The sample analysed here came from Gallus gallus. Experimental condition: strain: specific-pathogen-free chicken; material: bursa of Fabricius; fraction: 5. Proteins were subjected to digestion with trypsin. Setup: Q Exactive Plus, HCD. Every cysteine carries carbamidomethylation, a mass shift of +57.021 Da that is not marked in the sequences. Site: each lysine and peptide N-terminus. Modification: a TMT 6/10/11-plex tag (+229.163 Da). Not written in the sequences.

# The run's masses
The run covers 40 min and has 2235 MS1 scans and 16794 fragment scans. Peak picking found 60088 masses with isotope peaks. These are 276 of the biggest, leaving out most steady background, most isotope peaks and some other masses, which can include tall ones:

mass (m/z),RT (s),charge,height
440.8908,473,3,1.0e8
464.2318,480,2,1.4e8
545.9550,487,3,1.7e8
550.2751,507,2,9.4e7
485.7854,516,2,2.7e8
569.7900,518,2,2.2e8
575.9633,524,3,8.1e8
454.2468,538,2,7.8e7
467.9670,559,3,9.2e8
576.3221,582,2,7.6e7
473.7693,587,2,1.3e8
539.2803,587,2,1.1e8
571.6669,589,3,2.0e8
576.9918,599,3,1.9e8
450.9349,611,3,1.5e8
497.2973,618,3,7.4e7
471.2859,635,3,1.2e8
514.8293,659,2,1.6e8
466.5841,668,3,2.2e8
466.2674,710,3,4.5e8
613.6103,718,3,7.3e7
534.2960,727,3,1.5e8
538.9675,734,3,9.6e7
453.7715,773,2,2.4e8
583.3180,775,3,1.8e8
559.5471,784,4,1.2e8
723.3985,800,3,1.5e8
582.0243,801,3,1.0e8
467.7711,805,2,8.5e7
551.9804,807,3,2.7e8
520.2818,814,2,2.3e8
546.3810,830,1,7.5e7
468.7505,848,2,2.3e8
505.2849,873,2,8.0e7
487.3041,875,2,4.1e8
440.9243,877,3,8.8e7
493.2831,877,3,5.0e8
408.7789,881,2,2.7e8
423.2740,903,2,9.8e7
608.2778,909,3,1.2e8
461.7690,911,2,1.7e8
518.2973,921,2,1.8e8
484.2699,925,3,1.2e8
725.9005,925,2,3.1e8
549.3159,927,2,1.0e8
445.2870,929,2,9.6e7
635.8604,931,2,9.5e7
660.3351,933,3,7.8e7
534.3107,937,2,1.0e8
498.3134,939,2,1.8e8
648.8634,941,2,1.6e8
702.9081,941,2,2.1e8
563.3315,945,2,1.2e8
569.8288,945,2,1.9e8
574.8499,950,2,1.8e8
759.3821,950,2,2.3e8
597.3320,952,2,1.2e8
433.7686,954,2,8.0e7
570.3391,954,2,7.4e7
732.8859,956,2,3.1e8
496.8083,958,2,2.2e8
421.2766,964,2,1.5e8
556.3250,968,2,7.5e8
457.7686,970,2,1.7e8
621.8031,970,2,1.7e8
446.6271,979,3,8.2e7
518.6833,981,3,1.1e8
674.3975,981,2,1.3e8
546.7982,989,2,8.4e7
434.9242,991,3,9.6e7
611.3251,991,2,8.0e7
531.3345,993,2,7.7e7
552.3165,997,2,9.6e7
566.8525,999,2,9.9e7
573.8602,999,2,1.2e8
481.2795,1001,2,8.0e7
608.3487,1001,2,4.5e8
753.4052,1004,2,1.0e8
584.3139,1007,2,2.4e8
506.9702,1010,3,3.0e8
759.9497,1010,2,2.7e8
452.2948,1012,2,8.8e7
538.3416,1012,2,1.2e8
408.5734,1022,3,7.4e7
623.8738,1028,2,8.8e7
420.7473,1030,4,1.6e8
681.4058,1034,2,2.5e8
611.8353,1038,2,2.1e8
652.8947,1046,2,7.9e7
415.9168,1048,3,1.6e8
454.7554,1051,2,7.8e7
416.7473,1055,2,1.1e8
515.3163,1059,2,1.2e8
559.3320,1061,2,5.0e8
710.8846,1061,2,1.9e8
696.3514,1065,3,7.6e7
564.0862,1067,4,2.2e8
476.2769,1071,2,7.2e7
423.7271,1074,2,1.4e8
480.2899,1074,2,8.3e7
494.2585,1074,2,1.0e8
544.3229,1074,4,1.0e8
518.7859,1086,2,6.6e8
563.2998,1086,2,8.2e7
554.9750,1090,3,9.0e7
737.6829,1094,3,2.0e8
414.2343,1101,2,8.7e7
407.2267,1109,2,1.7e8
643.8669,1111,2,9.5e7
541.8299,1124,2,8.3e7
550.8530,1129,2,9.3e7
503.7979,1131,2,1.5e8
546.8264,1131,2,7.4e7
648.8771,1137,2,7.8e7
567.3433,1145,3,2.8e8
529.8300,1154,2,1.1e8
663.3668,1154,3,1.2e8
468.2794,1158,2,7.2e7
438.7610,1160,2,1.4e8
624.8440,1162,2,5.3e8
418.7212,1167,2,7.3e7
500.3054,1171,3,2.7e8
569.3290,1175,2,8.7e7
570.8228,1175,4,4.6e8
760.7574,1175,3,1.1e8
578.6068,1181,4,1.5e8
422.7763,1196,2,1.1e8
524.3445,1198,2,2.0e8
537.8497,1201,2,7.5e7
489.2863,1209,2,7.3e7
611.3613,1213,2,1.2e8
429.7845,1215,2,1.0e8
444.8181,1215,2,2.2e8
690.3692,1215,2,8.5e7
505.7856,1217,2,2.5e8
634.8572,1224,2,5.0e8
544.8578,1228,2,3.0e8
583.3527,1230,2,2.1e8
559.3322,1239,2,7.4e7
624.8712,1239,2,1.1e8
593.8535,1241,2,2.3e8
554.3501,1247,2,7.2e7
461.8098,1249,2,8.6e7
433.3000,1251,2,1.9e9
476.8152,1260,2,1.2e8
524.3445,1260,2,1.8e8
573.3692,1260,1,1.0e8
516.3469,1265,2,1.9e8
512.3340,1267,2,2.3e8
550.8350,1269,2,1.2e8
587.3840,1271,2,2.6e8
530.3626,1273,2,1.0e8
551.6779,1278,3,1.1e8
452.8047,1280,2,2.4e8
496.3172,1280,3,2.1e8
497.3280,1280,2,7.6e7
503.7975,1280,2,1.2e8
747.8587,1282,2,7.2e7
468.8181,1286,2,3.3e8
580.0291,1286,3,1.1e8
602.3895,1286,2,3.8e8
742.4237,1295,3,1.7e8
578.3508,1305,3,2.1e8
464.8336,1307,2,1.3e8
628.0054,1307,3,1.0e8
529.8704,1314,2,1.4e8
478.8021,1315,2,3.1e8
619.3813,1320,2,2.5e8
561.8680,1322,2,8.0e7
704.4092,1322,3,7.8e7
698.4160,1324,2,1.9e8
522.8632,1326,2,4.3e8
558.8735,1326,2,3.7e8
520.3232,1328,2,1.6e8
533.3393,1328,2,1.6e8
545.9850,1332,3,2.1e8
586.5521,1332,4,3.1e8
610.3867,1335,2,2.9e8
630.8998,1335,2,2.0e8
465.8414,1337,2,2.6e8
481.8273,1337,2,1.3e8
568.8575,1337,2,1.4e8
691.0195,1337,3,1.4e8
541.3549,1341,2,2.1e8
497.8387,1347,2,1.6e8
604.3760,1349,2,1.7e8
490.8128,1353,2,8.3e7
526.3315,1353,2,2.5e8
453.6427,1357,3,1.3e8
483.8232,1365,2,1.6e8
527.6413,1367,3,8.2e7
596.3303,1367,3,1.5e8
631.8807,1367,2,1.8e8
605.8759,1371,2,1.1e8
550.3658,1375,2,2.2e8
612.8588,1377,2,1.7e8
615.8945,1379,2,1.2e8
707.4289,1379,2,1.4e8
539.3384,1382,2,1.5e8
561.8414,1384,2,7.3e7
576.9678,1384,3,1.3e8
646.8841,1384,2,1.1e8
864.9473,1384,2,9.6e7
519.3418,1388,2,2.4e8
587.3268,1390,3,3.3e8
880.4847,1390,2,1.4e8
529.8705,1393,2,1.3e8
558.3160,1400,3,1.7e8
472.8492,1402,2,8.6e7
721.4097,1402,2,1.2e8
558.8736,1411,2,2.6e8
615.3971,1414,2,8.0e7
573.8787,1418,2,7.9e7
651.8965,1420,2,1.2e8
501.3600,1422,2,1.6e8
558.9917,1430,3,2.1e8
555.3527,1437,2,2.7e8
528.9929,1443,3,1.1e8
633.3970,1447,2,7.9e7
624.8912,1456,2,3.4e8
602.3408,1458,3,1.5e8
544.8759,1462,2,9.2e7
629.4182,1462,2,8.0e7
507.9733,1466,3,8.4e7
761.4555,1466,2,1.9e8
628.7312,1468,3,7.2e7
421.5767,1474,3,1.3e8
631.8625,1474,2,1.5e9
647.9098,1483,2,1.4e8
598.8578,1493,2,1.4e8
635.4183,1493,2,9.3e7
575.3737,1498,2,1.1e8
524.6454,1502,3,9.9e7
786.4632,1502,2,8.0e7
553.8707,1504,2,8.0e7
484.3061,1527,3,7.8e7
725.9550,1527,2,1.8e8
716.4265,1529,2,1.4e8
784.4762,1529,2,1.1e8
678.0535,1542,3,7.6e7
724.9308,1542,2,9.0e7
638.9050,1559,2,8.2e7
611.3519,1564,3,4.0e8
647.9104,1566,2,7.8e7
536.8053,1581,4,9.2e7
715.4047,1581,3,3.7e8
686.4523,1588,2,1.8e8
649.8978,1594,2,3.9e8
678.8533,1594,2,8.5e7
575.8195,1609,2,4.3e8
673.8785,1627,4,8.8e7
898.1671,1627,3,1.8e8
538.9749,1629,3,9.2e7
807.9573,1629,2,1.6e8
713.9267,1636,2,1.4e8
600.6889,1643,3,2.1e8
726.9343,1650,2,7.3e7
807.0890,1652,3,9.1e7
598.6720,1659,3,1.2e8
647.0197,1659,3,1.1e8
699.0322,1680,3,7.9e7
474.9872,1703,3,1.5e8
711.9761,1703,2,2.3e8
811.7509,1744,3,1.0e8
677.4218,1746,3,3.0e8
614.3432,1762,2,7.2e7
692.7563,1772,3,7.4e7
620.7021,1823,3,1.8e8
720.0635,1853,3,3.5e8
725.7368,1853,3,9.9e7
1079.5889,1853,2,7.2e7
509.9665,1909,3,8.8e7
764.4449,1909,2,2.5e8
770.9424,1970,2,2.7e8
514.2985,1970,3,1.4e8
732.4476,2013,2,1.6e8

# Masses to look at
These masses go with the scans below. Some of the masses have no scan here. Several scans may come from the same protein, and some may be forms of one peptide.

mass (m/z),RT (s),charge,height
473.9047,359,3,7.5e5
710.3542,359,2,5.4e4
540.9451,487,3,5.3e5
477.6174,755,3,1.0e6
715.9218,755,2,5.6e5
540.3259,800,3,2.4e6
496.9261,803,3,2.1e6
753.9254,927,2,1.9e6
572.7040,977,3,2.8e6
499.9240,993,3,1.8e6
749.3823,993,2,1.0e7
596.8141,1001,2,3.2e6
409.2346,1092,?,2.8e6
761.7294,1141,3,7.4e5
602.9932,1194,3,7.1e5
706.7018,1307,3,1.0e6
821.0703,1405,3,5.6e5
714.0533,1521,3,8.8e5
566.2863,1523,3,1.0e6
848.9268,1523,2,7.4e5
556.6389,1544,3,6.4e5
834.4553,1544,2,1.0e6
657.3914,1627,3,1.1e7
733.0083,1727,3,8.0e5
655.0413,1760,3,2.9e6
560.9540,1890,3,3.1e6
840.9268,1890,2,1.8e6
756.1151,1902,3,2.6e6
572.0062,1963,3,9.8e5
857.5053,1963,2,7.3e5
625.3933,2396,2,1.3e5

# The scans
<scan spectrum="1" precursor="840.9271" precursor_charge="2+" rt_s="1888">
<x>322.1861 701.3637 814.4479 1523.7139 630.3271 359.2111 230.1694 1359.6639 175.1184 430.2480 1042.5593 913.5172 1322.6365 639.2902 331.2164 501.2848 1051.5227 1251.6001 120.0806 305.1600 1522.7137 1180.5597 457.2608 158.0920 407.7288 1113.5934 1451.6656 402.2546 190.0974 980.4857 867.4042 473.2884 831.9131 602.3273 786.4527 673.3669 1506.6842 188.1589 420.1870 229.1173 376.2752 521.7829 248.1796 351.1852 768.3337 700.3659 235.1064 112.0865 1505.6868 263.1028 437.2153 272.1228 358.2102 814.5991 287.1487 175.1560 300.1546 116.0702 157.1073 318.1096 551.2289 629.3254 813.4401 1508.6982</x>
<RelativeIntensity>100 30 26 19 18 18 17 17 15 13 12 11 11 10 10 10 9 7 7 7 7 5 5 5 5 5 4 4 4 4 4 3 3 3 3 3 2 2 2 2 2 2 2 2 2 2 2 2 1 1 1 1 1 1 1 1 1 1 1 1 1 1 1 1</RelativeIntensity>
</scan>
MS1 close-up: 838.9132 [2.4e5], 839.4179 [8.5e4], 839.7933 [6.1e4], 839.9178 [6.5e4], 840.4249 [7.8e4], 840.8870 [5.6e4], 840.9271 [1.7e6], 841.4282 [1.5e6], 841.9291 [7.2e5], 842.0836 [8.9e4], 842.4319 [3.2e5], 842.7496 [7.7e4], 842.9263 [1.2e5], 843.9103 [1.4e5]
Peak labels: 112.0865 (immonium R-NH3) | 120.0806 (immonium F) | 157.1073 (y1-H2O) | 158.0920 (y1-NH3) | 175.1184 (y1) | 229.1173 (internal VE) | 230.1694 (cleaved tag) | 235.1064 (internal DF-CO) | 263.1028 (internal DF) | 272.1228 (internal AAE) | 300.1546 (internal VEA) | 305.1600 (y2-NH3) | 318.1096 (internal AMD) | 322.1861 (y2) | 331.2164 (a1) | 359.2111 (b1) | 402.2546 (a2) | 420.1870 (y3-NH3) | 430.2480 (b2) | 437.2153 (y3) | 473.2884 (a3) | 501.2848 (b3) | 551.2289 (y4-NH3) | 630.3271 (b4) | 639.2902 (y5) | 673.3669 (a5) | 701.3637 (b5) | 768.3337 (y6) | 786.4527 (a6) | 814.4479 (b6) | 831.9131 (prec-H2O++) | 867.4042 (y7) | 913.5172 (b7) | 980.4857 (y8) | 1042.5593 (b8) | 1051.5227 (y9) | 1113.5934 (b9) | 1180.5597 (y10) | 1251.6001 (y11) | 1322.6365 (y12) | 1359.6639 (b11)
Proposed sequence: EAAEAIVEAMDFR
Estimated probability: 99%
Lower-ranked matches: none close
From: GDP-L-fucose synthase (TSTA3, A0A8V0XUH8)

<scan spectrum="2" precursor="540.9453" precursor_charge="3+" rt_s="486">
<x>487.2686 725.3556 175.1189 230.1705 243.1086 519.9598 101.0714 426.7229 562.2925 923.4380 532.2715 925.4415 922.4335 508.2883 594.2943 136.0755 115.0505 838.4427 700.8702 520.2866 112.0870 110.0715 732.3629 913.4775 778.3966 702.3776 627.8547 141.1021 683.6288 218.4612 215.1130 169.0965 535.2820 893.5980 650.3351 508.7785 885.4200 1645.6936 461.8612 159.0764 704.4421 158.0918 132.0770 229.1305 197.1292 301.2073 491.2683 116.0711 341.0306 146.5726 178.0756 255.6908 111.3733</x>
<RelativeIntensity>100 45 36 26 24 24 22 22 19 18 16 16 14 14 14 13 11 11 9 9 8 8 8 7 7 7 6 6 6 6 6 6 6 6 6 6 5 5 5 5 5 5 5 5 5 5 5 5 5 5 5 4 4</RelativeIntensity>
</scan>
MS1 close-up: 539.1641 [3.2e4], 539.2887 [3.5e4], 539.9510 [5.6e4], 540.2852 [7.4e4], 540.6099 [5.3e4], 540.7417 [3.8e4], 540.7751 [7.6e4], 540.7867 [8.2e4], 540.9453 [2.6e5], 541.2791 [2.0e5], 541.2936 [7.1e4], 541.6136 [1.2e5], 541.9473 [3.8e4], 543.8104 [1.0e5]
Peak labels: none made
Proposed sequence: no peptide assigned

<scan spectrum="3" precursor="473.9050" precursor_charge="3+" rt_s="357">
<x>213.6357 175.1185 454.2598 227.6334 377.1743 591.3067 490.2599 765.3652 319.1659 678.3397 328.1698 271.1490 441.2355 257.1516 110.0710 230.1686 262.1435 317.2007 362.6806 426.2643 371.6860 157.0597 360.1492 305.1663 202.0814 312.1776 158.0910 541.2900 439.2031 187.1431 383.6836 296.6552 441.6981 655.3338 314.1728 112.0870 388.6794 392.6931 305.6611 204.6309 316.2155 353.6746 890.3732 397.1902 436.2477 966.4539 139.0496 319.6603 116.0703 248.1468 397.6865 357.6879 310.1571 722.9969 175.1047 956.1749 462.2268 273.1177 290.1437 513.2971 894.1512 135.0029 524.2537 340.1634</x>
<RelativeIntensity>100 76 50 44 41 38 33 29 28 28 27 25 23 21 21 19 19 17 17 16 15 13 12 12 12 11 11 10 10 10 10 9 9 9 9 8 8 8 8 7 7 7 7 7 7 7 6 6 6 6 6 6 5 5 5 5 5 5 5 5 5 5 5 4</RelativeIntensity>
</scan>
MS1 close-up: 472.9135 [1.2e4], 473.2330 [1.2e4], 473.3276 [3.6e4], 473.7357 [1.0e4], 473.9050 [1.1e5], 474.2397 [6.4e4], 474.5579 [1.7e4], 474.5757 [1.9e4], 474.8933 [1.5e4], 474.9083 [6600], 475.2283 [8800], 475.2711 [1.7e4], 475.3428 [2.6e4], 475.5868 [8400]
Peak labels: 110.0710 (immonium H) | 112.0870 (immonium R-NH3) | 158.0910 (y1-NH3) | 175.1185 (y1) | 202.0814 (internal SN) | 227.6334 (b2++) | 230.1686 (cleaved tag) | 262.1435 (b3-H2O++) | 271.1490 (b3++) | 273.1177 (y2-NH3) | 290.1437 (y2) | 317.2007 (b1) | 319.1659 (b4-H2O++) | 319.6603 (b4-NH3++) | 328.1698 (b4++) | 360.1492 (y3-NH3) | 362.6806 (b5-H2O++) | 371.6860 (b5++) | 377.1743 (y3) | 426.2643 (a2) | 436.2477 (b2-H2O) | 454.2598 (b2) | 490.2599 (y4) | 513.2971 (a3) | 541.2900 (b3) | 591.3067 (y5) | 655.3338 (b4) | 678.3397 (y6) | 765.3652 (y7)
Proposed sequence: SHSNSSTLSDR
Estimated probability: 99%
Lower-ranked matches: none close
From: Ral GTPase activating protein catalytic subunit alpha 2 (RALGAPA2, A0A8V0YYS5)

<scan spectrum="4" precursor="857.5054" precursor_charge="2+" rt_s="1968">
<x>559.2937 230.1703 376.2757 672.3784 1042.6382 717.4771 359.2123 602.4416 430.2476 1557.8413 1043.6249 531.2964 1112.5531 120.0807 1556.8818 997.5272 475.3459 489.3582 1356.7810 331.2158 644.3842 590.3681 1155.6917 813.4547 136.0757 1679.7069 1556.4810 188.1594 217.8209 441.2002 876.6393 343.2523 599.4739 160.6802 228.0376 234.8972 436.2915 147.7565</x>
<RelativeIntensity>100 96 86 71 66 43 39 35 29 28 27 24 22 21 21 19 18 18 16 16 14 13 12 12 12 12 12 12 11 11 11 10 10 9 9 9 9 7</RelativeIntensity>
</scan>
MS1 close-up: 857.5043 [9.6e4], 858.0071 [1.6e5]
Peak labels: 230.1703 (cleaved tag) | 331.2158 (a1) | 359.2123 (b1) | 376.2757 (y1) | 430.2476 (b2) | 441.2002 (internal PLDD) | 489.3582 (y2) | 531.2964 (a3) | 559.2937 (b3) | 602.4416 (y3) | 644.3842 (a4) | 672.3784 (b4) | 717.4771 (y4) | 997.5272 (b7) | 1042.6382 (y7) | 1112.5531 (b8)
Proposed sequence: EAELPLDDLLK
Estimated probability: 99%
Lower-ranked matches: none close
From: E1A binding protein p400 (EP400, A0A8V0ZHD2)

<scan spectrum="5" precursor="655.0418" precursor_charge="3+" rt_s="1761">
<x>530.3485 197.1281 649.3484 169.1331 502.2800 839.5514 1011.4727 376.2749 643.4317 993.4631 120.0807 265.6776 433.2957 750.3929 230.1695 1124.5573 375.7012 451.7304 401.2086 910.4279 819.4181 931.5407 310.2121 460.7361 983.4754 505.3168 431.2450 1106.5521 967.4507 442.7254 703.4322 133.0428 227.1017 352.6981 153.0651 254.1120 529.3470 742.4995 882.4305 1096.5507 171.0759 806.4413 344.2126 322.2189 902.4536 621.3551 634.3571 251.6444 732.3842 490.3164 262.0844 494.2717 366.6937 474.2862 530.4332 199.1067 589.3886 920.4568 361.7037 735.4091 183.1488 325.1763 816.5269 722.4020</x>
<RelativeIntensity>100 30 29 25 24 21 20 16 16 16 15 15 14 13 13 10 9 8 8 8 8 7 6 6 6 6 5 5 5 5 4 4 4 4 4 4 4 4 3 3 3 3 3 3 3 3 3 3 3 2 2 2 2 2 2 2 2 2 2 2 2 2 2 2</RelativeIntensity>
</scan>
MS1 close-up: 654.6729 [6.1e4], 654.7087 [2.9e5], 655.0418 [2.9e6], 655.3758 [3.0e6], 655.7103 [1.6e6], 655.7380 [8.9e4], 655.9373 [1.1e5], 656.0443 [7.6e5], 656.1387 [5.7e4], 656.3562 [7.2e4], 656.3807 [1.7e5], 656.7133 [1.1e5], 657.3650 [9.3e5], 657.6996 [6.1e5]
Peak labels: 120.0807 (immonium F) | 133.0428 (immonium C(cam)) | 169.1331 (internal PV-CO) | 197.1281 (internal PV) | 230.1695 (cleaved tag) | 262.0844 (internal TC) | 265.6776 (y3++) | 310.2121 (internal LPV) | 322.2189 (y4++) | 344.2126 (b1) | 376.2749 (y1) | 431.2450 (b2) | 433.2957 (y2) | 474.2862 (a3) | 502.2800 (b3) | 530.3485 (y3) | 621.3551 (a4) | 643.4317 (y4) | 649.3484 (b4) | 722.4020 (a5) | 732.3842 (b5-H2O) | 742.4995 (y5) | 750.3929 (b5) | 839.5514 (y6) | 882.4305 (a6) | 910.4279 (b6) | 983.4754 (a7) | 993.4631 (b7-H2O) | 1011.4727 (b7) | 1106.5521 (b8-H2O) | 1124.5573 (b8)
Proposed sequence: NSAFTCTLPVLPGK
Estimated probability: 99%
Lower-ranked matches: none close
From: Neutrophil cytosol factor 4 (NCF4, A0A1D5NVK9)

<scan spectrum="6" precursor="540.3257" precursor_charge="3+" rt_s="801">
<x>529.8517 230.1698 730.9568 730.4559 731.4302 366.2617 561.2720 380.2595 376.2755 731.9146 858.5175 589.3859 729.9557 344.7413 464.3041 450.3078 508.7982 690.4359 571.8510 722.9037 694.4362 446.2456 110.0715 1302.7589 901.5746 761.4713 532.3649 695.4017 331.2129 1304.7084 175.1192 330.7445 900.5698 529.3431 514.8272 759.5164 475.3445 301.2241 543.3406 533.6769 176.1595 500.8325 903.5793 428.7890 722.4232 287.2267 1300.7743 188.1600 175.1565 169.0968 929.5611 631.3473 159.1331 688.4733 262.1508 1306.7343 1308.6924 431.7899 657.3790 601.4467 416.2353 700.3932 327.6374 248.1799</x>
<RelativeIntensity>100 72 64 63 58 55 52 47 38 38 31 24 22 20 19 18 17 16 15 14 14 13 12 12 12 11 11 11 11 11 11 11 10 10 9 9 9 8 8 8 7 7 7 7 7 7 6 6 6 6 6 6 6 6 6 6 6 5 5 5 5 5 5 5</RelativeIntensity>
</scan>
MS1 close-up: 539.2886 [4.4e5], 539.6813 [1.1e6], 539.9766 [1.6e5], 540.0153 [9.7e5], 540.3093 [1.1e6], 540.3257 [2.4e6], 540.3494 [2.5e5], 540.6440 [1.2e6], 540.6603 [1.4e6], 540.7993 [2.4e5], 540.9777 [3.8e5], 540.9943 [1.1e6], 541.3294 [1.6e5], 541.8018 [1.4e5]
Peak labels: 230.1698 (cleaved tag) | 331.2129 (b1) | 376.2755 (y1) | 431.7899 (y3++) | 446.2456 (b2) | 529.8517 (y5++) | 561.2720 (b3)
Proposed sequence: TDDPVKEK
Estimated probability: 90%
Lower-ranked matches: none close
From: Zinc finger MYND-type containing 8 (ZMYND8, A0A8V1A2C2)

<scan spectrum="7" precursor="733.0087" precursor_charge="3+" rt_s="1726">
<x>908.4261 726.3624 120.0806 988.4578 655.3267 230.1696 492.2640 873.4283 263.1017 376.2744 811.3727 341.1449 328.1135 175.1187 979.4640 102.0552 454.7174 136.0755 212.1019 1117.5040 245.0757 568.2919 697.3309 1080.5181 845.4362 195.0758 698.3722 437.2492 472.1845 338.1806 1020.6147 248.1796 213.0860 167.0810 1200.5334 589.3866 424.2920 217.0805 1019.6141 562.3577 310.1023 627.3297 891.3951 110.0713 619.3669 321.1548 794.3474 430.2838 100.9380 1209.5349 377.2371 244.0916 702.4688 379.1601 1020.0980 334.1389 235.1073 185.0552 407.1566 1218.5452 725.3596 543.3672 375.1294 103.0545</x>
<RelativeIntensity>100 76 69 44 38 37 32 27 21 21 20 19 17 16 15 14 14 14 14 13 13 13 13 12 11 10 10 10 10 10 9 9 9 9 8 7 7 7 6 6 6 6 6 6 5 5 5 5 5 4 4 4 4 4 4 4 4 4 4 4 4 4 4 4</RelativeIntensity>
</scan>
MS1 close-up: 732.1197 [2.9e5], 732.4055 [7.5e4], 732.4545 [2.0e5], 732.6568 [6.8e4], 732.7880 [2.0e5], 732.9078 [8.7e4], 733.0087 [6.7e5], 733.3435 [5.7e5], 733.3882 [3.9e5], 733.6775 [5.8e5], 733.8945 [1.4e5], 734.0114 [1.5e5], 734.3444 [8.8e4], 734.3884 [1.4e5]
Peak labels: 102.0552 (immonium E) | 120.0806 (immonium F) | 136.0755 (immonium Y) | 175.1187 (y1) | 212.1019 (internal PN) | 217.0805 (internal DE-CO) | 230.1696 (cleaved tag) | 235.1073 (internal YA) | 244.0916 (internal NE) | 245.0757 (internal DE) | 263.1017 (internal FD) | 321.1548 (y2-NH3) | 334.1389 (internal AFD) | 338.1806 (y2) | 341.1449 (internal PNE) | 375.1294 (internal NEM) | 377.2371 (b1) | 437.2492 (y3) | 454.7174 (y7++) | 472.1845 (internal PNEM) | 492.2640 (b2) | 568.2919 (y4) | 627.3297 (a3) | 655.3267 (b3) | 697.3309 (y5) | 698.3722 (a4) | 726.3624 (b4) | 794.3474 (y6-NH3) | 811.3727 (y6) | 845.4362 (a5) | 873.4283 (b5) | 891.3951 (y7-NH3) | 908.4261 (y7) | 979.4640 (y8) | 988.4578 (b6) | 1080.5181 (y9) | 1117.5040 (b7) | 1200.5334 (b8-H2O) | 1218.5452 (b8)
Proposed sequence: FDYAFDETAPNEMVYR
Estimated probability: 99%
Lower-ranked matches: none close
From: Kinesin-like protein KIF2A (KIF2A, Q5ZKV8)

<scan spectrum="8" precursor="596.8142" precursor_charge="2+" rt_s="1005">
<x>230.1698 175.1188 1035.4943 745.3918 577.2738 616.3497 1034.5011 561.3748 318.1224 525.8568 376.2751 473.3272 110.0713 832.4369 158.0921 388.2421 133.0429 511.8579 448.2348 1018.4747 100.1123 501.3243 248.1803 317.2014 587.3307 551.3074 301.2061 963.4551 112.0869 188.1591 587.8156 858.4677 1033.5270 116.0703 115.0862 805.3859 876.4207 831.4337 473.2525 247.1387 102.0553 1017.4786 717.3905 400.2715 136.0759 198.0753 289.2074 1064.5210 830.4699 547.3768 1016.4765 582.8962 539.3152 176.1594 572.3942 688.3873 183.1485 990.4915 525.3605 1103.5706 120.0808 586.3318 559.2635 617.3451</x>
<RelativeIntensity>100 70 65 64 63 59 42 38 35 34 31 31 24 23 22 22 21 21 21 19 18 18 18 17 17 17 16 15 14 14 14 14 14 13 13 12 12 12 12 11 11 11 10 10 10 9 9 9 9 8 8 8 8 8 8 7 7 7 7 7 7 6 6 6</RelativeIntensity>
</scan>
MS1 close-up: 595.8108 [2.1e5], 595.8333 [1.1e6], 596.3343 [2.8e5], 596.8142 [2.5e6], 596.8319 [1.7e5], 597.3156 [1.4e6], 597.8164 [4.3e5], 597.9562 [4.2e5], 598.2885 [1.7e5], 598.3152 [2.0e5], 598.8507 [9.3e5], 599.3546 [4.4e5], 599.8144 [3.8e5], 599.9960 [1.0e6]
Peak labels: 102.0553 (immonium E) | 112.0869 (immonium R-NH3) | 133.0429 (immonium C(cam)) | 158.0921 (y1-NH3) | 175.1188 (y1) | 230.1698 (cleaved tag) | 289.2074 (a1) | 317.2014 (b1) | 318.1224 (y2-NH3) | 388.2421 (b2) | 448.2348 (y3) | 473.3272 (a3) | 501.3243 (b3) | 559.2635 (y4-H2O) | 577.2738 (y4) | 587.8156 (prec-H2O++) | 616.3497 (b4) | 745.3918 (b5) | 805.3859 (y6) | 858.4677 (b6) | 876.4207 (y7)
Proposed sequence: SAIDELCR
Estimated probability: 99%
Lower-ranked matches: none close
From: RING-type E3 ubiquitin transferase (LOC121106446, A0A8V0ZI20)

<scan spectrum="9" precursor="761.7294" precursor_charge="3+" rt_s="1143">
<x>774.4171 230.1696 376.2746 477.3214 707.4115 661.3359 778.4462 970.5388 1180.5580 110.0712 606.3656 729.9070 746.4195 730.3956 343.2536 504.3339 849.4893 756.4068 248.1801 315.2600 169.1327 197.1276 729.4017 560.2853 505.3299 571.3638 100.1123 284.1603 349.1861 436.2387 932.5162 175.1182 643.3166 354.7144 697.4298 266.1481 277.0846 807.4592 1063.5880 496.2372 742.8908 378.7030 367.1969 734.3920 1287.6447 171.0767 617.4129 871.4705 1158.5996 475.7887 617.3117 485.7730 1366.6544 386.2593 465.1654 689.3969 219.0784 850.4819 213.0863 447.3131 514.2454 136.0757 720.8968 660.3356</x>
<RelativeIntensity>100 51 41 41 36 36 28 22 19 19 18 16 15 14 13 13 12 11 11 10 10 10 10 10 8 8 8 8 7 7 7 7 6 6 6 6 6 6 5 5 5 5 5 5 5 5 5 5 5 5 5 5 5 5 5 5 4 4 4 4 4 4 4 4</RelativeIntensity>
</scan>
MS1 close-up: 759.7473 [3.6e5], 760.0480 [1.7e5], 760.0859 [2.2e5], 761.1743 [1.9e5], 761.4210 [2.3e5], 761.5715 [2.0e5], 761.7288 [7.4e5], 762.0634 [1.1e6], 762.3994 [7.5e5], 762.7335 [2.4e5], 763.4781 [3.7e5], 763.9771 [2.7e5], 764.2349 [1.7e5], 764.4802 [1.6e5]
Peak labels: 169.1327 (internal PV-CO) | 197.1276 (internal PV) | 219.0784 (internal M[Oxidation]A) | 230.1696 (cleaved tag) | 266.1481 (internal PVS-H2O) | 277.0846 (internal EM[Oxidation]) | 284.1603 (internal PVS) | 376.2746 (y1) | 465.1654 (internal STEM[Oxidation]) | 477.3214 (y2) | 514.2454 (internal PVSTE) | 560.2853 (b3) | 606.3656 (y3) | 643.3166 (b4-H2O) | 661.3359 (b4) | 689.3969 (y4-H2O) | 707.4115 (y4) | 746.4195 (a5) | 756.4068 (b5-H2O) | 774.4171 (b5) | 778.4462 (y5) | 849.4893 (y6) | 871.4705 (b6) | 932.5162 (y7-CH4SO) | 970.5388 (b7)
Proposed sequence: SNETIPVSTEM[Oxidation]AATETK
Estimated probability: 99%
Lower-ranked matches: none close
From: DLG associated protein 5 (DLGAP5, A0A8V0Z0R6)

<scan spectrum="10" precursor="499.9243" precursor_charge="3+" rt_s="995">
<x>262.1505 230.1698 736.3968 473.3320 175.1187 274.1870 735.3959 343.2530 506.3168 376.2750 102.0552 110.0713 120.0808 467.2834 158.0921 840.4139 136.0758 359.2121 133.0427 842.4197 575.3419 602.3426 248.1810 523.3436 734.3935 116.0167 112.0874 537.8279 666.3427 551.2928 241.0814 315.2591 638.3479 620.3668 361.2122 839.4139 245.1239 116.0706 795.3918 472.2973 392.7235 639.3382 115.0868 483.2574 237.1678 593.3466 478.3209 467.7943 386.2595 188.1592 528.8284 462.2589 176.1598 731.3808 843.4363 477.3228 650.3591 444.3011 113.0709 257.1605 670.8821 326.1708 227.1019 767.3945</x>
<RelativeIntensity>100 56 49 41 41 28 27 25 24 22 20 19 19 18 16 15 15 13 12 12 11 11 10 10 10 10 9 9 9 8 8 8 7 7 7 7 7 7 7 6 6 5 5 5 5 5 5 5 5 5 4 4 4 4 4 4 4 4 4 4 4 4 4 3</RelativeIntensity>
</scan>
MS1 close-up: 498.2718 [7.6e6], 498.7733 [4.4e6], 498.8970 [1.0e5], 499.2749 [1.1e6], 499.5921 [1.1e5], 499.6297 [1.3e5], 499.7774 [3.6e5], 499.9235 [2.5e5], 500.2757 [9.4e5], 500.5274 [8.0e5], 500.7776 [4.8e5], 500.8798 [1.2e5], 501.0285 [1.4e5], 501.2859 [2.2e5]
Peak labels: 102.0552 (immonium E) | 112.0874 (immonium R-NH3) | 136.0758 (immonium Y) | 158.0921 (y1-NH3) | 175.1187 (y1) | 230.1698 (cleaved tag) | 361.2122 (b1) | 462.2589 (b2) | 551.2928 (y4) | 650.3591 (y5)
Proposed sequence: MTQEEVNVYR
Estimated probability: 70%
Lower-ranked matches: none close
From: Probable ATP-dependent RNA helicase DDX46 (DDX46, E1BSC0), if the peptide is right

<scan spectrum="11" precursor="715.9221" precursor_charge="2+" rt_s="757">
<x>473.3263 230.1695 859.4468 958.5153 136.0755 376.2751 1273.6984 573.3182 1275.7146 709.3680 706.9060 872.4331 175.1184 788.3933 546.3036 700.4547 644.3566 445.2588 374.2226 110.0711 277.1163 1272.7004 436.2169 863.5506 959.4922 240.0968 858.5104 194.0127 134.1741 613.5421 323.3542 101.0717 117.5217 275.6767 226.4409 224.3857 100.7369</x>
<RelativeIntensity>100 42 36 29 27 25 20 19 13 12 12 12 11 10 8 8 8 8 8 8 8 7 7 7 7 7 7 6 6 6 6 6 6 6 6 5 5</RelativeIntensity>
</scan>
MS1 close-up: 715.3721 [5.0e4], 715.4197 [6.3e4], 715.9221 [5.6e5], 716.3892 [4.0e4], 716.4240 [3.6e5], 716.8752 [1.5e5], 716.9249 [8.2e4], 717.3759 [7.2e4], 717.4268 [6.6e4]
Peak labels: 101.0717 (immonium Q) | 230.1695 (cleaved tag) | 374.2226 (b2) | 376.2751 (y1) | 445.2588 (b3) | 473.3263 (y2) | 573.3182 (b4) | 644.3566 (b5) | 700.4547 (y5) | 859.4468 (b8) | 958.5153 (b9)
Proposed sequence: GSAQASGAVPK
Estimated probability: 99%
Lower-ranked matches: none close
From: Microspherule protein 1 (MCRS1, A0A1L1RIR0)

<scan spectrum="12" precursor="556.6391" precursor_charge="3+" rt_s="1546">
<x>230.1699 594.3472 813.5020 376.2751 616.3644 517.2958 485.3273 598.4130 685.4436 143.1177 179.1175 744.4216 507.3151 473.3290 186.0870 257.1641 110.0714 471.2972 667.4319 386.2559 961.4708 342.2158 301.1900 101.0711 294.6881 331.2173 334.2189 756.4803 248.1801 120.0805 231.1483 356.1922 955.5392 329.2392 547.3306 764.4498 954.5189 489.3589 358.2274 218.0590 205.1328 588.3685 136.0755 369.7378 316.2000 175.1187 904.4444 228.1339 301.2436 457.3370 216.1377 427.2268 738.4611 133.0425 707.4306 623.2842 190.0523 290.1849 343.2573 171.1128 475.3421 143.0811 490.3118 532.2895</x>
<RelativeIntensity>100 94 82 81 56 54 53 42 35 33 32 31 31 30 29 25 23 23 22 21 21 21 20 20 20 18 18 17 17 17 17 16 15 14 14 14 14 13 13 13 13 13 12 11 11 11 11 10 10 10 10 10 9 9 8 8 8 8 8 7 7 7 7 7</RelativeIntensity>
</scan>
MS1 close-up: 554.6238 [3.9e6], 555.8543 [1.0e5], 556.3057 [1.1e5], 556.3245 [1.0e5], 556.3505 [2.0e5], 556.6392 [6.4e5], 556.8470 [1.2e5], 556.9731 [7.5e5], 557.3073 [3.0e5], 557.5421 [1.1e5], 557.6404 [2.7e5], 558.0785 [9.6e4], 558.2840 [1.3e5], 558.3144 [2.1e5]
Peak labels: 101.0711 (immonium Q) | 133.0425 (immonium C(cam)) | 230.1699 (cleaved tag) | 331.2173 (b1) | 376.2751 (y1) | 507.3151 (y2) | 517.2958 (b2) | 588.3685 (a3) | 594.3472 (y3) | 616.3644 (b3) | 707.4306 (y4) | 744.4216 (b4) | 764.4498 (y5) | 904.4444 (b5) | 961.4708 (b6)
Proposed sequence: TWVQCGISMK
Estimated probability: 99%
Lower-ranked matches: none close
From: Probable ATP-dependent RNA helicase DDX46 (DDX46, E1BSC0)

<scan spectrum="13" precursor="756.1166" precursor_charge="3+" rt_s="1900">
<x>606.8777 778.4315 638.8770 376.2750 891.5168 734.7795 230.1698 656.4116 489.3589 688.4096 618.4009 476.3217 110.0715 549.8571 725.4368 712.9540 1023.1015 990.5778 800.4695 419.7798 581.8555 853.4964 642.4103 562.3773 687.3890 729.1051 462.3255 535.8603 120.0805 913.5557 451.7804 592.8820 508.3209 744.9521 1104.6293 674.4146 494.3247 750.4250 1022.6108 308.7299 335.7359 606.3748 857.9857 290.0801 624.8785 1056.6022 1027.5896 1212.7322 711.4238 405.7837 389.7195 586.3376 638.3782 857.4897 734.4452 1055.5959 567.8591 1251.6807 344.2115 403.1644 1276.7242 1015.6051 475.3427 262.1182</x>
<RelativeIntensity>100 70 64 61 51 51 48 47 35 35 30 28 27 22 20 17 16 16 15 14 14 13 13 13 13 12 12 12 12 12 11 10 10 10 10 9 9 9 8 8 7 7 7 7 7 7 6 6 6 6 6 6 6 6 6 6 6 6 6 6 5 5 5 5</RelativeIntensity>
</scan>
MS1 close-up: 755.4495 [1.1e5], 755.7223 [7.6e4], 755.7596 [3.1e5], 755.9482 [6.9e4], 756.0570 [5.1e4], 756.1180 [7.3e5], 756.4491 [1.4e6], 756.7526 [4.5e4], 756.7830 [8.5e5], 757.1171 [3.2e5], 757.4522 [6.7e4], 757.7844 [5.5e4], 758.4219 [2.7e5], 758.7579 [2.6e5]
Peak labels: 120.0805 (immonium F) | 230.1698 (cleaved tag) | 262.1182 (internal FN) | 290.0801 (internal CE) | 376.2750 (y1) | 389.7195 (y4++) | 403.1644 (internal LCE) | 451.7804 (b4++) | 489.3589 (y2) | 508.3209 (b5++) | 581.8555 (b6++) | 618.4009 (y3) | 638.8770 (b7++) | 688.4096 (b8++) | 734.7795 (prec-CH4SO+++) | 744.9521 (b9++) | 778.4315 (y4) | 891.5168 (y5) | 990.5778 (y6) | 1104.6293 (y7)
Proposed sequence: M[Oxidation]KPALFNVLCEIK
Estimated probability: 99%
Lower-ranked matches: none close
From: Pre-B-cell leukemia transcription factor 1 (PBX1A, Q9IB15)

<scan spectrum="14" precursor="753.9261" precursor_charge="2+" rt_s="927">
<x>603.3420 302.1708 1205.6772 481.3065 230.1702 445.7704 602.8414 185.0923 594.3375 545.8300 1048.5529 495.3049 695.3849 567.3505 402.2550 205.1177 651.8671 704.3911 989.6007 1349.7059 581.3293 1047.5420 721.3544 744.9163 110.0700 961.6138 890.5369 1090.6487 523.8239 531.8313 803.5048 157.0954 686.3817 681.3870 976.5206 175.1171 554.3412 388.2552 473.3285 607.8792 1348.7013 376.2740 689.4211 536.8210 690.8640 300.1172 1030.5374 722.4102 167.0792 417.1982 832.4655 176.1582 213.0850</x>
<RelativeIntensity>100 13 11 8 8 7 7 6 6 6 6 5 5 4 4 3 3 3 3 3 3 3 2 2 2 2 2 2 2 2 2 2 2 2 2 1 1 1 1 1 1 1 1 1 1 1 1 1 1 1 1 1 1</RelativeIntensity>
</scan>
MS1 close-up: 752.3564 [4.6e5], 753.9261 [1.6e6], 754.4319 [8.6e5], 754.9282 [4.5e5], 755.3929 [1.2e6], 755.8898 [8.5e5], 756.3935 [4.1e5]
Peak labels: 157.0954 (internal PS-CO) | 185.0923 (internal PS) | 205.1177 (y2) | 213.0850 (internal DP) | 230.1702 (cleaved tag) | 300.1172 (internal DPS) | 302.1708 (y3) | 417.1982 (y4) | 495.3049 (b5++) | 536.8210 (b6-H2O++) | 545.8300 (b6++) | 594.3375 (b7-H2O++) | 603.3420 (b7++) | 651.8671 (b8++) | 686.3817 (b9-H2O++) | 695.3849 (b9++) | 744.9163 (prec-H2O++) | 803.5048 (b3) | 890.5369 (b4) | 961.6138 (a5) | 989.6007 (b5) | 1090.6487 (b6) | 1205.6772 (b7)
Proposed sequence: SKESVTDPSV
Estimated probability: 99%
Lower-ranked matches: none close
From: Zinc finger MYND-type containing 8 (ZMYND8, A0A8V1A2C2)

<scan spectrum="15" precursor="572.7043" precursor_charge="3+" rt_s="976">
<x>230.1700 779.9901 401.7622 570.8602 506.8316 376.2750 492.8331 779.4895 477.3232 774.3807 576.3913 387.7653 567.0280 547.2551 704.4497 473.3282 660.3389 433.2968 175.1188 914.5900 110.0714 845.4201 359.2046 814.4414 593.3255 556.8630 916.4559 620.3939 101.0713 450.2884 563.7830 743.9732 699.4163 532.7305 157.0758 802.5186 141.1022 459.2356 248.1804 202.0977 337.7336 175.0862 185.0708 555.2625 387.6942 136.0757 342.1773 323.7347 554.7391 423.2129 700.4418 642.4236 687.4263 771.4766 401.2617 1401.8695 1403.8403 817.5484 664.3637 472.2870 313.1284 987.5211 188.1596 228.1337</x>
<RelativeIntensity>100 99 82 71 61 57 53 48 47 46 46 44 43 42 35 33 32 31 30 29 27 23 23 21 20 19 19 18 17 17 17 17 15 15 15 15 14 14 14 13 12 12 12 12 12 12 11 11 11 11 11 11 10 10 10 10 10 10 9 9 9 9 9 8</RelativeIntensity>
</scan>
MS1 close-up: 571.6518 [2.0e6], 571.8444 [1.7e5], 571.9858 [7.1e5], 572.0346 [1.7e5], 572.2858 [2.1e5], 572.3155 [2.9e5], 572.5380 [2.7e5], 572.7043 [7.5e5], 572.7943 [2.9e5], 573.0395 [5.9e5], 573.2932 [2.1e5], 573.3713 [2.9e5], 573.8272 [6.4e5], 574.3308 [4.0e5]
Peak labels: 101.0713 (immonium Q) | 230.1700 (cleaved tag) | 337.7336 (b2++) | 376.2750 (y1) | 401.7622 (b3++) | 450.2884 (b4++) | 477.3232 (y2) | 506.8316 (b5++) | 567.0280 (prec-NH3+++) | 570.8602 (b6++) | 576.3913 (y3) | 620.3939 (b7++) | 687.4263 (y4-NH3) | 704.4497 (y4) | 802.5186 (b3) | 914.5900 (y6)
Proposed sequence: SKQPLQVTK
Estimated probability: 99%
Lower-ranked matches: none close
From: Microspherule protein 1 (MCRS1, A0A1L1RIR0)

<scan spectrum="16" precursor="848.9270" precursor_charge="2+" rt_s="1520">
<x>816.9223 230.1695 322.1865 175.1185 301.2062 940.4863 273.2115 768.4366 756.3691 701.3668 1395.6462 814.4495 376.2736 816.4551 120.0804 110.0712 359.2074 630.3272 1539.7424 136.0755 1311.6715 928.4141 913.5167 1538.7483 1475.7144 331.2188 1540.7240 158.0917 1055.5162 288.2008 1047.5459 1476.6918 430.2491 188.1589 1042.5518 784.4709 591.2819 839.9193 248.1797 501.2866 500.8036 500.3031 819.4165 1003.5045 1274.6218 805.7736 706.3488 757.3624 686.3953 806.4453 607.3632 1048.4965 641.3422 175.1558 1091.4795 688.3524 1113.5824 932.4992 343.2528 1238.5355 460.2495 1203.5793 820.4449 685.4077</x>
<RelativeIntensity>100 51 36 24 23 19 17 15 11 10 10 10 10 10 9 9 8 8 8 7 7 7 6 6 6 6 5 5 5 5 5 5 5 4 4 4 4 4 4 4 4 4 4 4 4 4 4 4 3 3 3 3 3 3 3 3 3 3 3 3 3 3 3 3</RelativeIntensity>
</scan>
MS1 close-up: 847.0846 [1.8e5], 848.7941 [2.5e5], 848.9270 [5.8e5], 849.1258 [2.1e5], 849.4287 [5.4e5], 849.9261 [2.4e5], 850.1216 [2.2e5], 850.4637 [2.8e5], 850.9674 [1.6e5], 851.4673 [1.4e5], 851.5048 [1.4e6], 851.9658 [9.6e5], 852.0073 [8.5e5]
Relative to scan 1, this peptide measures about 16.00 Da heavier. Recurring here: scan 1's b3, b4, b5, b6, b7, b8, y1 and y2.
Peak labels: 120.0804 (immonium F) | 158.0917 (y1-NH3) | 175.1185 (y1) | 230.1695 (cleaved tag) | 322.1865 (y2) | 331.2188 (a1) | 430.2491 (b2) | 501.2866 (b3) | 630.3272 (b4) | 701.3668 (b5) | 814.4495 (b6) | 816.9223 (prec-CH4SO++) | 839.9193 (prec-H2O++) | 913.5167 (b7) | 1042.5518 (b8)
Proposed sequence: EAAEAIVEAM[Oxidation]DFR
Estimated probability: 99%
Lower-ranked matches: none close
From: GDP-L-fucose synthase (TSTA3, A0A8V0XUH8)

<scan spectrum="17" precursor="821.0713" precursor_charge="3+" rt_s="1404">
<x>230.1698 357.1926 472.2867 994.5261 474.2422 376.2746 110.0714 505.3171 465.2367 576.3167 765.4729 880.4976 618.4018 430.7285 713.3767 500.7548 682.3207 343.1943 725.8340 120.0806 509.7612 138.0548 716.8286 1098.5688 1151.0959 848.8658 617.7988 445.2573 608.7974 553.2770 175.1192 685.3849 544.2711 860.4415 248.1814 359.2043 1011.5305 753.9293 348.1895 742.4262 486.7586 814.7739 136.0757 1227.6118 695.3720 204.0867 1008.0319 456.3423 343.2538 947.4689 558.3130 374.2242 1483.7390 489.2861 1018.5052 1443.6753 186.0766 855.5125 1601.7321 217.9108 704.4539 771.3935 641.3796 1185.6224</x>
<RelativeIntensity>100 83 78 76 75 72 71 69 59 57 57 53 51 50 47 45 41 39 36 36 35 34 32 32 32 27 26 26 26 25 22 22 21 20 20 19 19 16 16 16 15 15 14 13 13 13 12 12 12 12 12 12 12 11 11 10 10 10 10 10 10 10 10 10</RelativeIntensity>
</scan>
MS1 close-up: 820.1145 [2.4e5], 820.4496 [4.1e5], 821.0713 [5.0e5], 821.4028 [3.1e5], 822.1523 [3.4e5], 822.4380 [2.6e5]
Peak labels: 110.0714 (immonium H) | 120.0806 (immonium F) | 230.1698 (cleaved tag) | 348.1895 (b5-H2O++) | 357.1926 (b5++) | 376.2746 (y1) | 430.7285 (b6++) | 465.2367 (b7-H2O++) | 474.2422 (b7++) | 489.2861 (b3) | 500.7548 (b8-H2O++) | 505.3171 (y2) | 509.7612 (b8++) | 544.2711 (b9-H2O++) | 553.2770 (b9++) | 558.3130 (b4-H2O) | 576.3167 (b4) | 608.7974 (b10-H2O++) | 617.7988 (b10++) | 618.4018 (y3) | 682.3207 (b11++) | 685.3849 (a5) | 695.3720 (b5-H2O) | 713.3767 (b5) | 716.8286 (b12-H2O++) | 725.8340 (b12++) | 765.4729 (y4) | 848.8658 (b14++) | 860.4415 (b6) | 880.4976 (y5) | 947.4689 (b7) | 1011.5305 (y6) | 1018.5052 (b8) | 1098.5688 (y7) | 1227.6118 (y8) | 1443.6753 (y10)
Proposed sequence: ATSSHFSASEESMDFIEK
Estimated probability: 99%
Lower-ranked matches: none close
From: Zinc finger MYND-type containing 8 (ZMYND8, A0A8V1A2C2)

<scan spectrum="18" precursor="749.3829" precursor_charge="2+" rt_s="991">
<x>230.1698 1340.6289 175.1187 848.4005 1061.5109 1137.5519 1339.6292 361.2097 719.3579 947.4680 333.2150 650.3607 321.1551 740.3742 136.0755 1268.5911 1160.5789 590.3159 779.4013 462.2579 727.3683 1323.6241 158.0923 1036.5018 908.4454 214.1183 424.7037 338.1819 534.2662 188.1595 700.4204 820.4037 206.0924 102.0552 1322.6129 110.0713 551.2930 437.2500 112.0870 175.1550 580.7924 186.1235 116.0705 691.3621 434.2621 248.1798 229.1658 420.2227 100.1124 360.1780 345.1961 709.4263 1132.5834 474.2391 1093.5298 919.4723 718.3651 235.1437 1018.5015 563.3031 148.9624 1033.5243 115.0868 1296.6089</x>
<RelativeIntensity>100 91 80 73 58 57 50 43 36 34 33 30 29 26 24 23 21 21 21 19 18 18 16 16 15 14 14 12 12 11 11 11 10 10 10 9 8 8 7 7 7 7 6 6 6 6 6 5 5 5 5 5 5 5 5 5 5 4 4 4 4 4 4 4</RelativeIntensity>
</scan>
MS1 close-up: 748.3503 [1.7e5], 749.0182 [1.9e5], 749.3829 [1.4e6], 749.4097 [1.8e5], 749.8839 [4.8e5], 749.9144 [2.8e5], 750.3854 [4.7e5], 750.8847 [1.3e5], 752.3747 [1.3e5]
Peak labels: 102.0552 (immonium E) | 112.0870 (immonium R-NH3) | 136.0755 (immonium Y) | 158.0923 (y1-NH3) | 175.1187 (y1) | 186.1235 (internal VN-CO) | 214.1183 (internal VN) | 230.1698 (cleaved tag) | 321.1551 (y2-NH3) | 333.2150 (a1) | 338.1819 (y2) | 361.2097 (b1) | 420.2227 (y3-NH3) | 434.2621 (a2) | 437.2500 (y3) | 462.2579 (b2) | 534.2662 (y4-NH3) | 551.2930 (y4) | 590.3159 (b3) | 650.3607 (y5) | 691.3621 (a4) | 719.3579 (b4) | 740.3742 (prec-H2O++) | 779.4013 (y6) | 820.4037 (a5) | 848.4005 (b5) | 908.4454 (y7) | 919.4723 (a6) | 947.4680 (b6) | 1018.5015 (y8-H2O) | 1036.5018 (y8) | 1061.5109 (b7) | 1132.5834 (a8) | 1137.5519 (y9) | 1160.5789 (b8)
Proposed sequence: MTQEEVNVYR
Estimated probability: 99%
Lower-ranked matches: none close
From: Probable ATP-dependent RNA helicase DDX46 (DDX46, E1BSC0)

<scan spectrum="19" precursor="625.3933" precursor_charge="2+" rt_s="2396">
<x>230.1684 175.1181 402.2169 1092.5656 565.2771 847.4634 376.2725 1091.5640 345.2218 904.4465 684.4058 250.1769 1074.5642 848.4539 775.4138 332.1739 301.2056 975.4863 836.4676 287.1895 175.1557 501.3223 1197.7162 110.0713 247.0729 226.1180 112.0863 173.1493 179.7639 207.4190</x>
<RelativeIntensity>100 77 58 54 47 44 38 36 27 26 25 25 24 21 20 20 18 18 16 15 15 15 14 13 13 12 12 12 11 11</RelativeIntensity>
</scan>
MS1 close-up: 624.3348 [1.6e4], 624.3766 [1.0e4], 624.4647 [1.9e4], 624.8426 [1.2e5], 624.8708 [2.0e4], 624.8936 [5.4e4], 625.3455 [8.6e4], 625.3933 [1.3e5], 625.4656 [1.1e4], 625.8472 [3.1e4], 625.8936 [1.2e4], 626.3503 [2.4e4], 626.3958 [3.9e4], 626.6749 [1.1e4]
Peak labels: none made
Proposed sequence: no confident match

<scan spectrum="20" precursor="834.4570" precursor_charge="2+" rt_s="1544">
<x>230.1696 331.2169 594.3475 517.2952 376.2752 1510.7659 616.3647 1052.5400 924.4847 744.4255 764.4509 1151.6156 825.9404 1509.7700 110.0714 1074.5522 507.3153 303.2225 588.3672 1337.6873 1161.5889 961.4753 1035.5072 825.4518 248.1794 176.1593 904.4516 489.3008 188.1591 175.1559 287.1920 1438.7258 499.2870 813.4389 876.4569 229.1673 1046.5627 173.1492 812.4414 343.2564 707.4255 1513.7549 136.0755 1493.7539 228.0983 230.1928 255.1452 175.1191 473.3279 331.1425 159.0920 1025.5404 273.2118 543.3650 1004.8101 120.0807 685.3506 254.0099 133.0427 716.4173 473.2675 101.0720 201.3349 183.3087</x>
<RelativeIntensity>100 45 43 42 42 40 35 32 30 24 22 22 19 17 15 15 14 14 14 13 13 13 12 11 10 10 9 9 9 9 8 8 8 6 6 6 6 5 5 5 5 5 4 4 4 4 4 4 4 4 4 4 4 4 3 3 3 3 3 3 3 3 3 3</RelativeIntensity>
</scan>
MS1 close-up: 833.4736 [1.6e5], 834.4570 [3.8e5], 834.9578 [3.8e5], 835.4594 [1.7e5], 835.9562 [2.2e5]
The same neutral mass as scan 12, at another charge and at about the same time. The peaks in common include that scan's b4, b5, b6, y1, y2, y3, y4 and y5.
Peak labels: 101.0720 (immonium Q) | 133.0427 (immonium C(cam)) | 159.0920 (immonium W) | 230.1696 (cleaved tag) | 303.2225 (a1) | 331.1425 (internal CGI) | 331.2169 (b1) | 376.2752 (y1) | 489.3008 (a2) | 499.2870 (b2-H2O) | 507.3153 (y2) | 517.2952 (b2) | 588.3672 (a3) | 594.3475 (y3) | 616.3647 (b3) | 707.4255 (y4) | 744.4255 (b4) | 764.4509 (y5) | 825.4518 (prec-H2O++) | 825.9404 (prec-NH3++) | 876.4569 (a5) | 904.4516 (b5) | 924.4847 (y6) | 961.4753 (b6) | 1035.5072 (y7-NH3) | 1046.5627 (a7) | 1052.5400 (y7) | 1074.5522 (b7) | 1151.6156 (y8) | 1161.5889 (b8) | 1337.6873 (y9)
Proposed sequence: TWVQCGISMK
Estimated probability: 99%
Lower-ranked matches: none close
From: Probable ATP-dependent RNA helicase DDX46 (DDX46, E1BSC0)

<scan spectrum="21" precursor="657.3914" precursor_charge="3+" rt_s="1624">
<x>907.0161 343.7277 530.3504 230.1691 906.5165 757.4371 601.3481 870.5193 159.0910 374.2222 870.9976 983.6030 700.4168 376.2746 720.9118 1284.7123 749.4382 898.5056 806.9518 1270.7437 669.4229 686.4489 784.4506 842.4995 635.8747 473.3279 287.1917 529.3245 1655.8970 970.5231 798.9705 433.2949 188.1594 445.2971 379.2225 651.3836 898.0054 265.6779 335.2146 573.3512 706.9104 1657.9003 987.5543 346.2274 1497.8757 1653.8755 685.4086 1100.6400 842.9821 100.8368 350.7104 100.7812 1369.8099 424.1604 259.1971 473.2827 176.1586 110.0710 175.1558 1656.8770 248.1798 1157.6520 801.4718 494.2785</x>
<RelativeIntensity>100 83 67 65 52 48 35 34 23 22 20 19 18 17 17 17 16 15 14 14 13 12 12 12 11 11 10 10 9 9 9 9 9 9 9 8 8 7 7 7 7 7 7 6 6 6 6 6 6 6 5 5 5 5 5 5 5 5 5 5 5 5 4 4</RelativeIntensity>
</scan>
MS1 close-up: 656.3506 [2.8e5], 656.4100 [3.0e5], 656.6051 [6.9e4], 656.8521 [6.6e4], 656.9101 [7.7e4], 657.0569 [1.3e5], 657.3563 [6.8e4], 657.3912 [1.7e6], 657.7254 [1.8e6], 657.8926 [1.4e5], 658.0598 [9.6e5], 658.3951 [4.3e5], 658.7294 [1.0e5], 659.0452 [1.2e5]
Peak labels: none made
Proposed sequence: unknown

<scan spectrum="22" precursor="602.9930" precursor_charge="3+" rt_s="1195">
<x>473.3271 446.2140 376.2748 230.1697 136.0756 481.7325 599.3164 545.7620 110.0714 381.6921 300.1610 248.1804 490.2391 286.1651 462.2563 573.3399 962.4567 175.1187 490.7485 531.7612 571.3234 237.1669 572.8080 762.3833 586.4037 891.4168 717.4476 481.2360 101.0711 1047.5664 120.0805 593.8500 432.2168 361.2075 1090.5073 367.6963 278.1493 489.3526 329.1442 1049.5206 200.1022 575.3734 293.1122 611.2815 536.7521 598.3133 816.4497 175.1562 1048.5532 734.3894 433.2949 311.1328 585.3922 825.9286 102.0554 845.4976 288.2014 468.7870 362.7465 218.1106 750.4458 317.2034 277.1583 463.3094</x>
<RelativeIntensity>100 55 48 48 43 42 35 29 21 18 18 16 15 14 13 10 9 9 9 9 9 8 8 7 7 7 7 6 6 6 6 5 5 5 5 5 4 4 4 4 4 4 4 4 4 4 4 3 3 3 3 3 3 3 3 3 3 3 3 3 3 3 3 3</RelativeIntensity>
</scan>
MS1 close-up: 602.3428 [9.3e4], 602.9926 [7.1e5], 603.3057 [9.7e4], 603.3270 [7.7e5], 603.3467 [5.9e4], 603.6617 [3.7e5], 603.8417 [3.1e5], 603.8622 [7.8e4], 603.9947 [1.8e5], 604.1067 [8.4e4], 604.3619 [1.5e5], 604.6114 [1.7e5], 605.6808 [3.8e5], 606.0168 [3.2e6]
Peak labels: 101.0711 (immonium Q) | 102.0554 (immonium E) | 110.0714 (immonium H) | 136.0756 (immonium Y) | 200.1022 (internal AQ) | 230.1697 (cleaved tag) | 237.1669 (y2++) | 293.1122 (internal YE) | 300.1610 (b3++) | 311.1328 (internal EAQ-H2O) | 329.1442 (internal EAQ) | 361.2075 (b1) | 376.2748 (y1) | 381.6921 (b4++) | 446.2140 (b5++) | 462.2563 (b2) | 473.3271 (y2) | 481.7325 (b6++) | 536.7521 (b7-H2O++) | 545.7620 (b7++) | 571.3234 (a3) | 586.4037 (y3) | 599.3164 (b3) | 611.2815 (b8++) | 717.4476 (y4) | 762.3833 (b4) | 891.4168 (b5) | 962.4567 (b6) | 1090.5073 (b7)
Proposed sequence: MTHYEAQMLPK
Estimated probability: 99%
Lower-ranked matches: none close
From: E1A binding protein p400 (EP400, A0A8V0ZHD2)

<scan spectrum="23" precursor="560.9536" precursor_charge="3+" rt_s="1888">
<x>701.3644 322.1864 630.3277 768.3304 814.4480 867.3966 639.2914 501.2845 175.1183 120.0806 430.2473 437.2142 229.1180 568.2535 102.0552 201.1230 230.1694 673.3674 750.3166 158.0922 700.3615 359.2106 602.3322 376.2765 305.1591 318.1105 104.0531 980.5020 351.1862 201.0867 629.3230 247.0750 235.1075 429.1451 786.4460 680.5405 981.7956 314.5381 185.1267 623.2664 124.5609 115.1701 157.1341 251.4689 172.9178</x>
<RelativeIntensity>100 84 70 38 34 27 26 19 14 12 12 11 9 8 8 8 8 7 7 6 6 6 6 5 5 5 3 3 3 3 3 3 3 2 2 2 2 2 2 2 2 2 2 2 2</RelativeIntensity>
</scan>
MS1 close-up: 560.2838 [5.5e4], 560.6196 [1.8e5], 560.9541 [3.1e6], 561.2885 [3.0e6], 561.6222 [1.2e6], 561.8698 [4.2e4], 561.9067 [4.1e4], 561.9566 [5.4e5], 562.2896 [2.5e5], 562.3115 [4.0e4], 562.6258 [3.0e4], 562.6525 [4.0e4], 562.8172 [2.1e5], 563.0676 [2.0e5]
Same neutral mass as scan 1, in a different charge state and at about the same time. Shared peaks include scan 1's b5, b6, y1, y2, y3, y5, y6 and y7.
Peak labels: 102.0552 (immonium E) | 104.0531 (immonium M) | 120.0806 (immonium F) | 157.1341 (internal AI-CO) | 158.0922 (y1-NH3) | 175.1183 (y1) | 185.1267 (internal AI) | 201.0867 (internal AE) | 201.1230 (internal VE-CO) | 229.1180 (internal VE) | 230.1694 (cleaved tag) | 247.0750 (internal MD) | 305.1591 (y2-NH3) | 318.1105 (internal AMD) | 322.1864 (y2) | 359.2106 (b1) | 430.2473 (b2) | 437.2142 (y3) | 501.2845 (b3) | 568.2535 (y4) | 602.3322 (a4) | 630.3277 (b4) | 639.2914 (y5) | 673.3674 (a5) | 701.3644 (b5) | 750.3166 (y6-H2O) | 768.3304 (y6) | 814.4480 (b6) | 867.3966 (y7)
Proposed sequence: EAAEAIVEAMDFR
Estimated probability: 99%
Lower-ranked matches: none close
From: GDP-L-fucose synthase (TSTA3, A0A8V0XUH8)

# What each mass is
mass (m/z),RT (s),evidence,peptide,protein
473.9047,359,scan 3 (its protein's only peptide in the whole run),SHSNSSTLSDR,RALGAPA2 (rests on one peptide)
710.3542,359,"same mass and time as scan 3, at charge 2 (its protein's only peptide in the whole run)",SHSNSSTLSDR,RALGAPA2 (rests on one peptide)
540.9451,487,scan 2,unassigned,-
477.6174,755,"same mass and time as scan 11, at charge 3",GSAQASGAVPK,MCRS1
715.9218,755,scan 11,GSAQASGAVPK,MCRS1
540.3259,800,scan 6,TDDPVKEK,ZMYND8
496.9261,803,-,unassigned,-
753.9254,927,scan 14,SKESVTDPSV,ZMYND8
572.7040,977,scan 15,SKQPLQVTK,MCRS1
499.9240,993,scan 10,MTQEEVNVYR (uncertain),"DDX46, if the peptide is right"
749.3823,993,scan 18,MTQEEVNVYR,DDX46
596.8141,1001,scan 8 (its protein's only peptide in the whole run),SAIDELCR,RING-type E3 ubiquitin transferase (A0A8V0ZI20) (rests on one peptide)
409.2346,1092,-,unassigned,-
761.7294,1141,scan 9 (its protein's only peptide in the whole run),SNETIPVSTEM[Oxidation]AATETK,DLGAP5 (rests on one peptide)
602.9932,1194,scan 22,MTHYEAQMLPK,EP400
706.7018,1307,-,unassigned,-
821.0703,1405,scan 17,ATSSHFSASEESMDFIEK,ZMYND8
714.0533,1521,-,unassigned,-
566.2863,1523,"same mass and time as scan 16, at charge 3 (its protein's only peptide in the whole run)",EAAEAIVEAM[Oxidation]DFR,TSTA3 (rests on one peptide)
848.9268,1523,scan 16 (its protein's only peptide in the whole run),EAAEAIVEAM[Oxidation]DFR,TSTA3 (rests on one peptide)
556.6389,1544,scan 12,TWVQCGISMK,DDX46
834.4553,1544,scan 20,TWVQCGISMK,DDX46
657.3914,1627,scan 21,unassigned,-
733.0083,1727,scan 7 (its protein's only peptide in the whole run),FDYAFDETAPNEMVYR,KIF2A (rests on one peptide)
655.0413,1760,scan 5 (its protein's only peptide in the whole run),NSAFTCTLPVLPGK,NCF4 (rests on one peptide)
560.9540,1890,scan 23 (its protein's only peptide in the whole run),EAAEAIVEAMDFR,TSTA3 (rests on one peptide)
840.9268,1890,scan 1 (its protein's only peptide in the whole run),EAAEAIVEAMDFR,TSTA3 (rests on one peptide)
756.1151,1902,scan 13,M[Oxidation]KPALFNVLCEIK,PBX1A
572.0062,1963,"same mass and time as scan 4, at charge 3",EAELPLDDLLK,EP400
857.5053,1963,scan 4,EAELPLDDLLK,EP400
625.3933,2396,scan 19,unassigned,-

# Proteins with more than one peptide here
- Scans 4 and 22: 2 peptides of E1A binding protein p400 (EP400, A0A8V0ZHD2). These scans cover residues 900-910 and 1345-1355 of its 3055 residues.
- Scans 6, 14 and 17: 3 peptides of Zinc finger MYND-type containing 8 (ZMYND8, A0A8V1A2C2). These scans cover residues 503-520, 706-713 and 1158-1167 of its 1167 residues.
- Scans 11 and 15: 2 peptides of Microspherule protein 1 (MCRS1, A0A1L1RIR0). These scans cover residues 87-97 and 173-181 of its 513 residues.
- Scans 12, 18 and 20: 2 peptides of Probable ATP-dependent RNA helicase DDX46 (DDX46, E1BSC0). These scans cover residues 349-358 and 377-386 of its 1043 residues. Scan 10 may belong here too.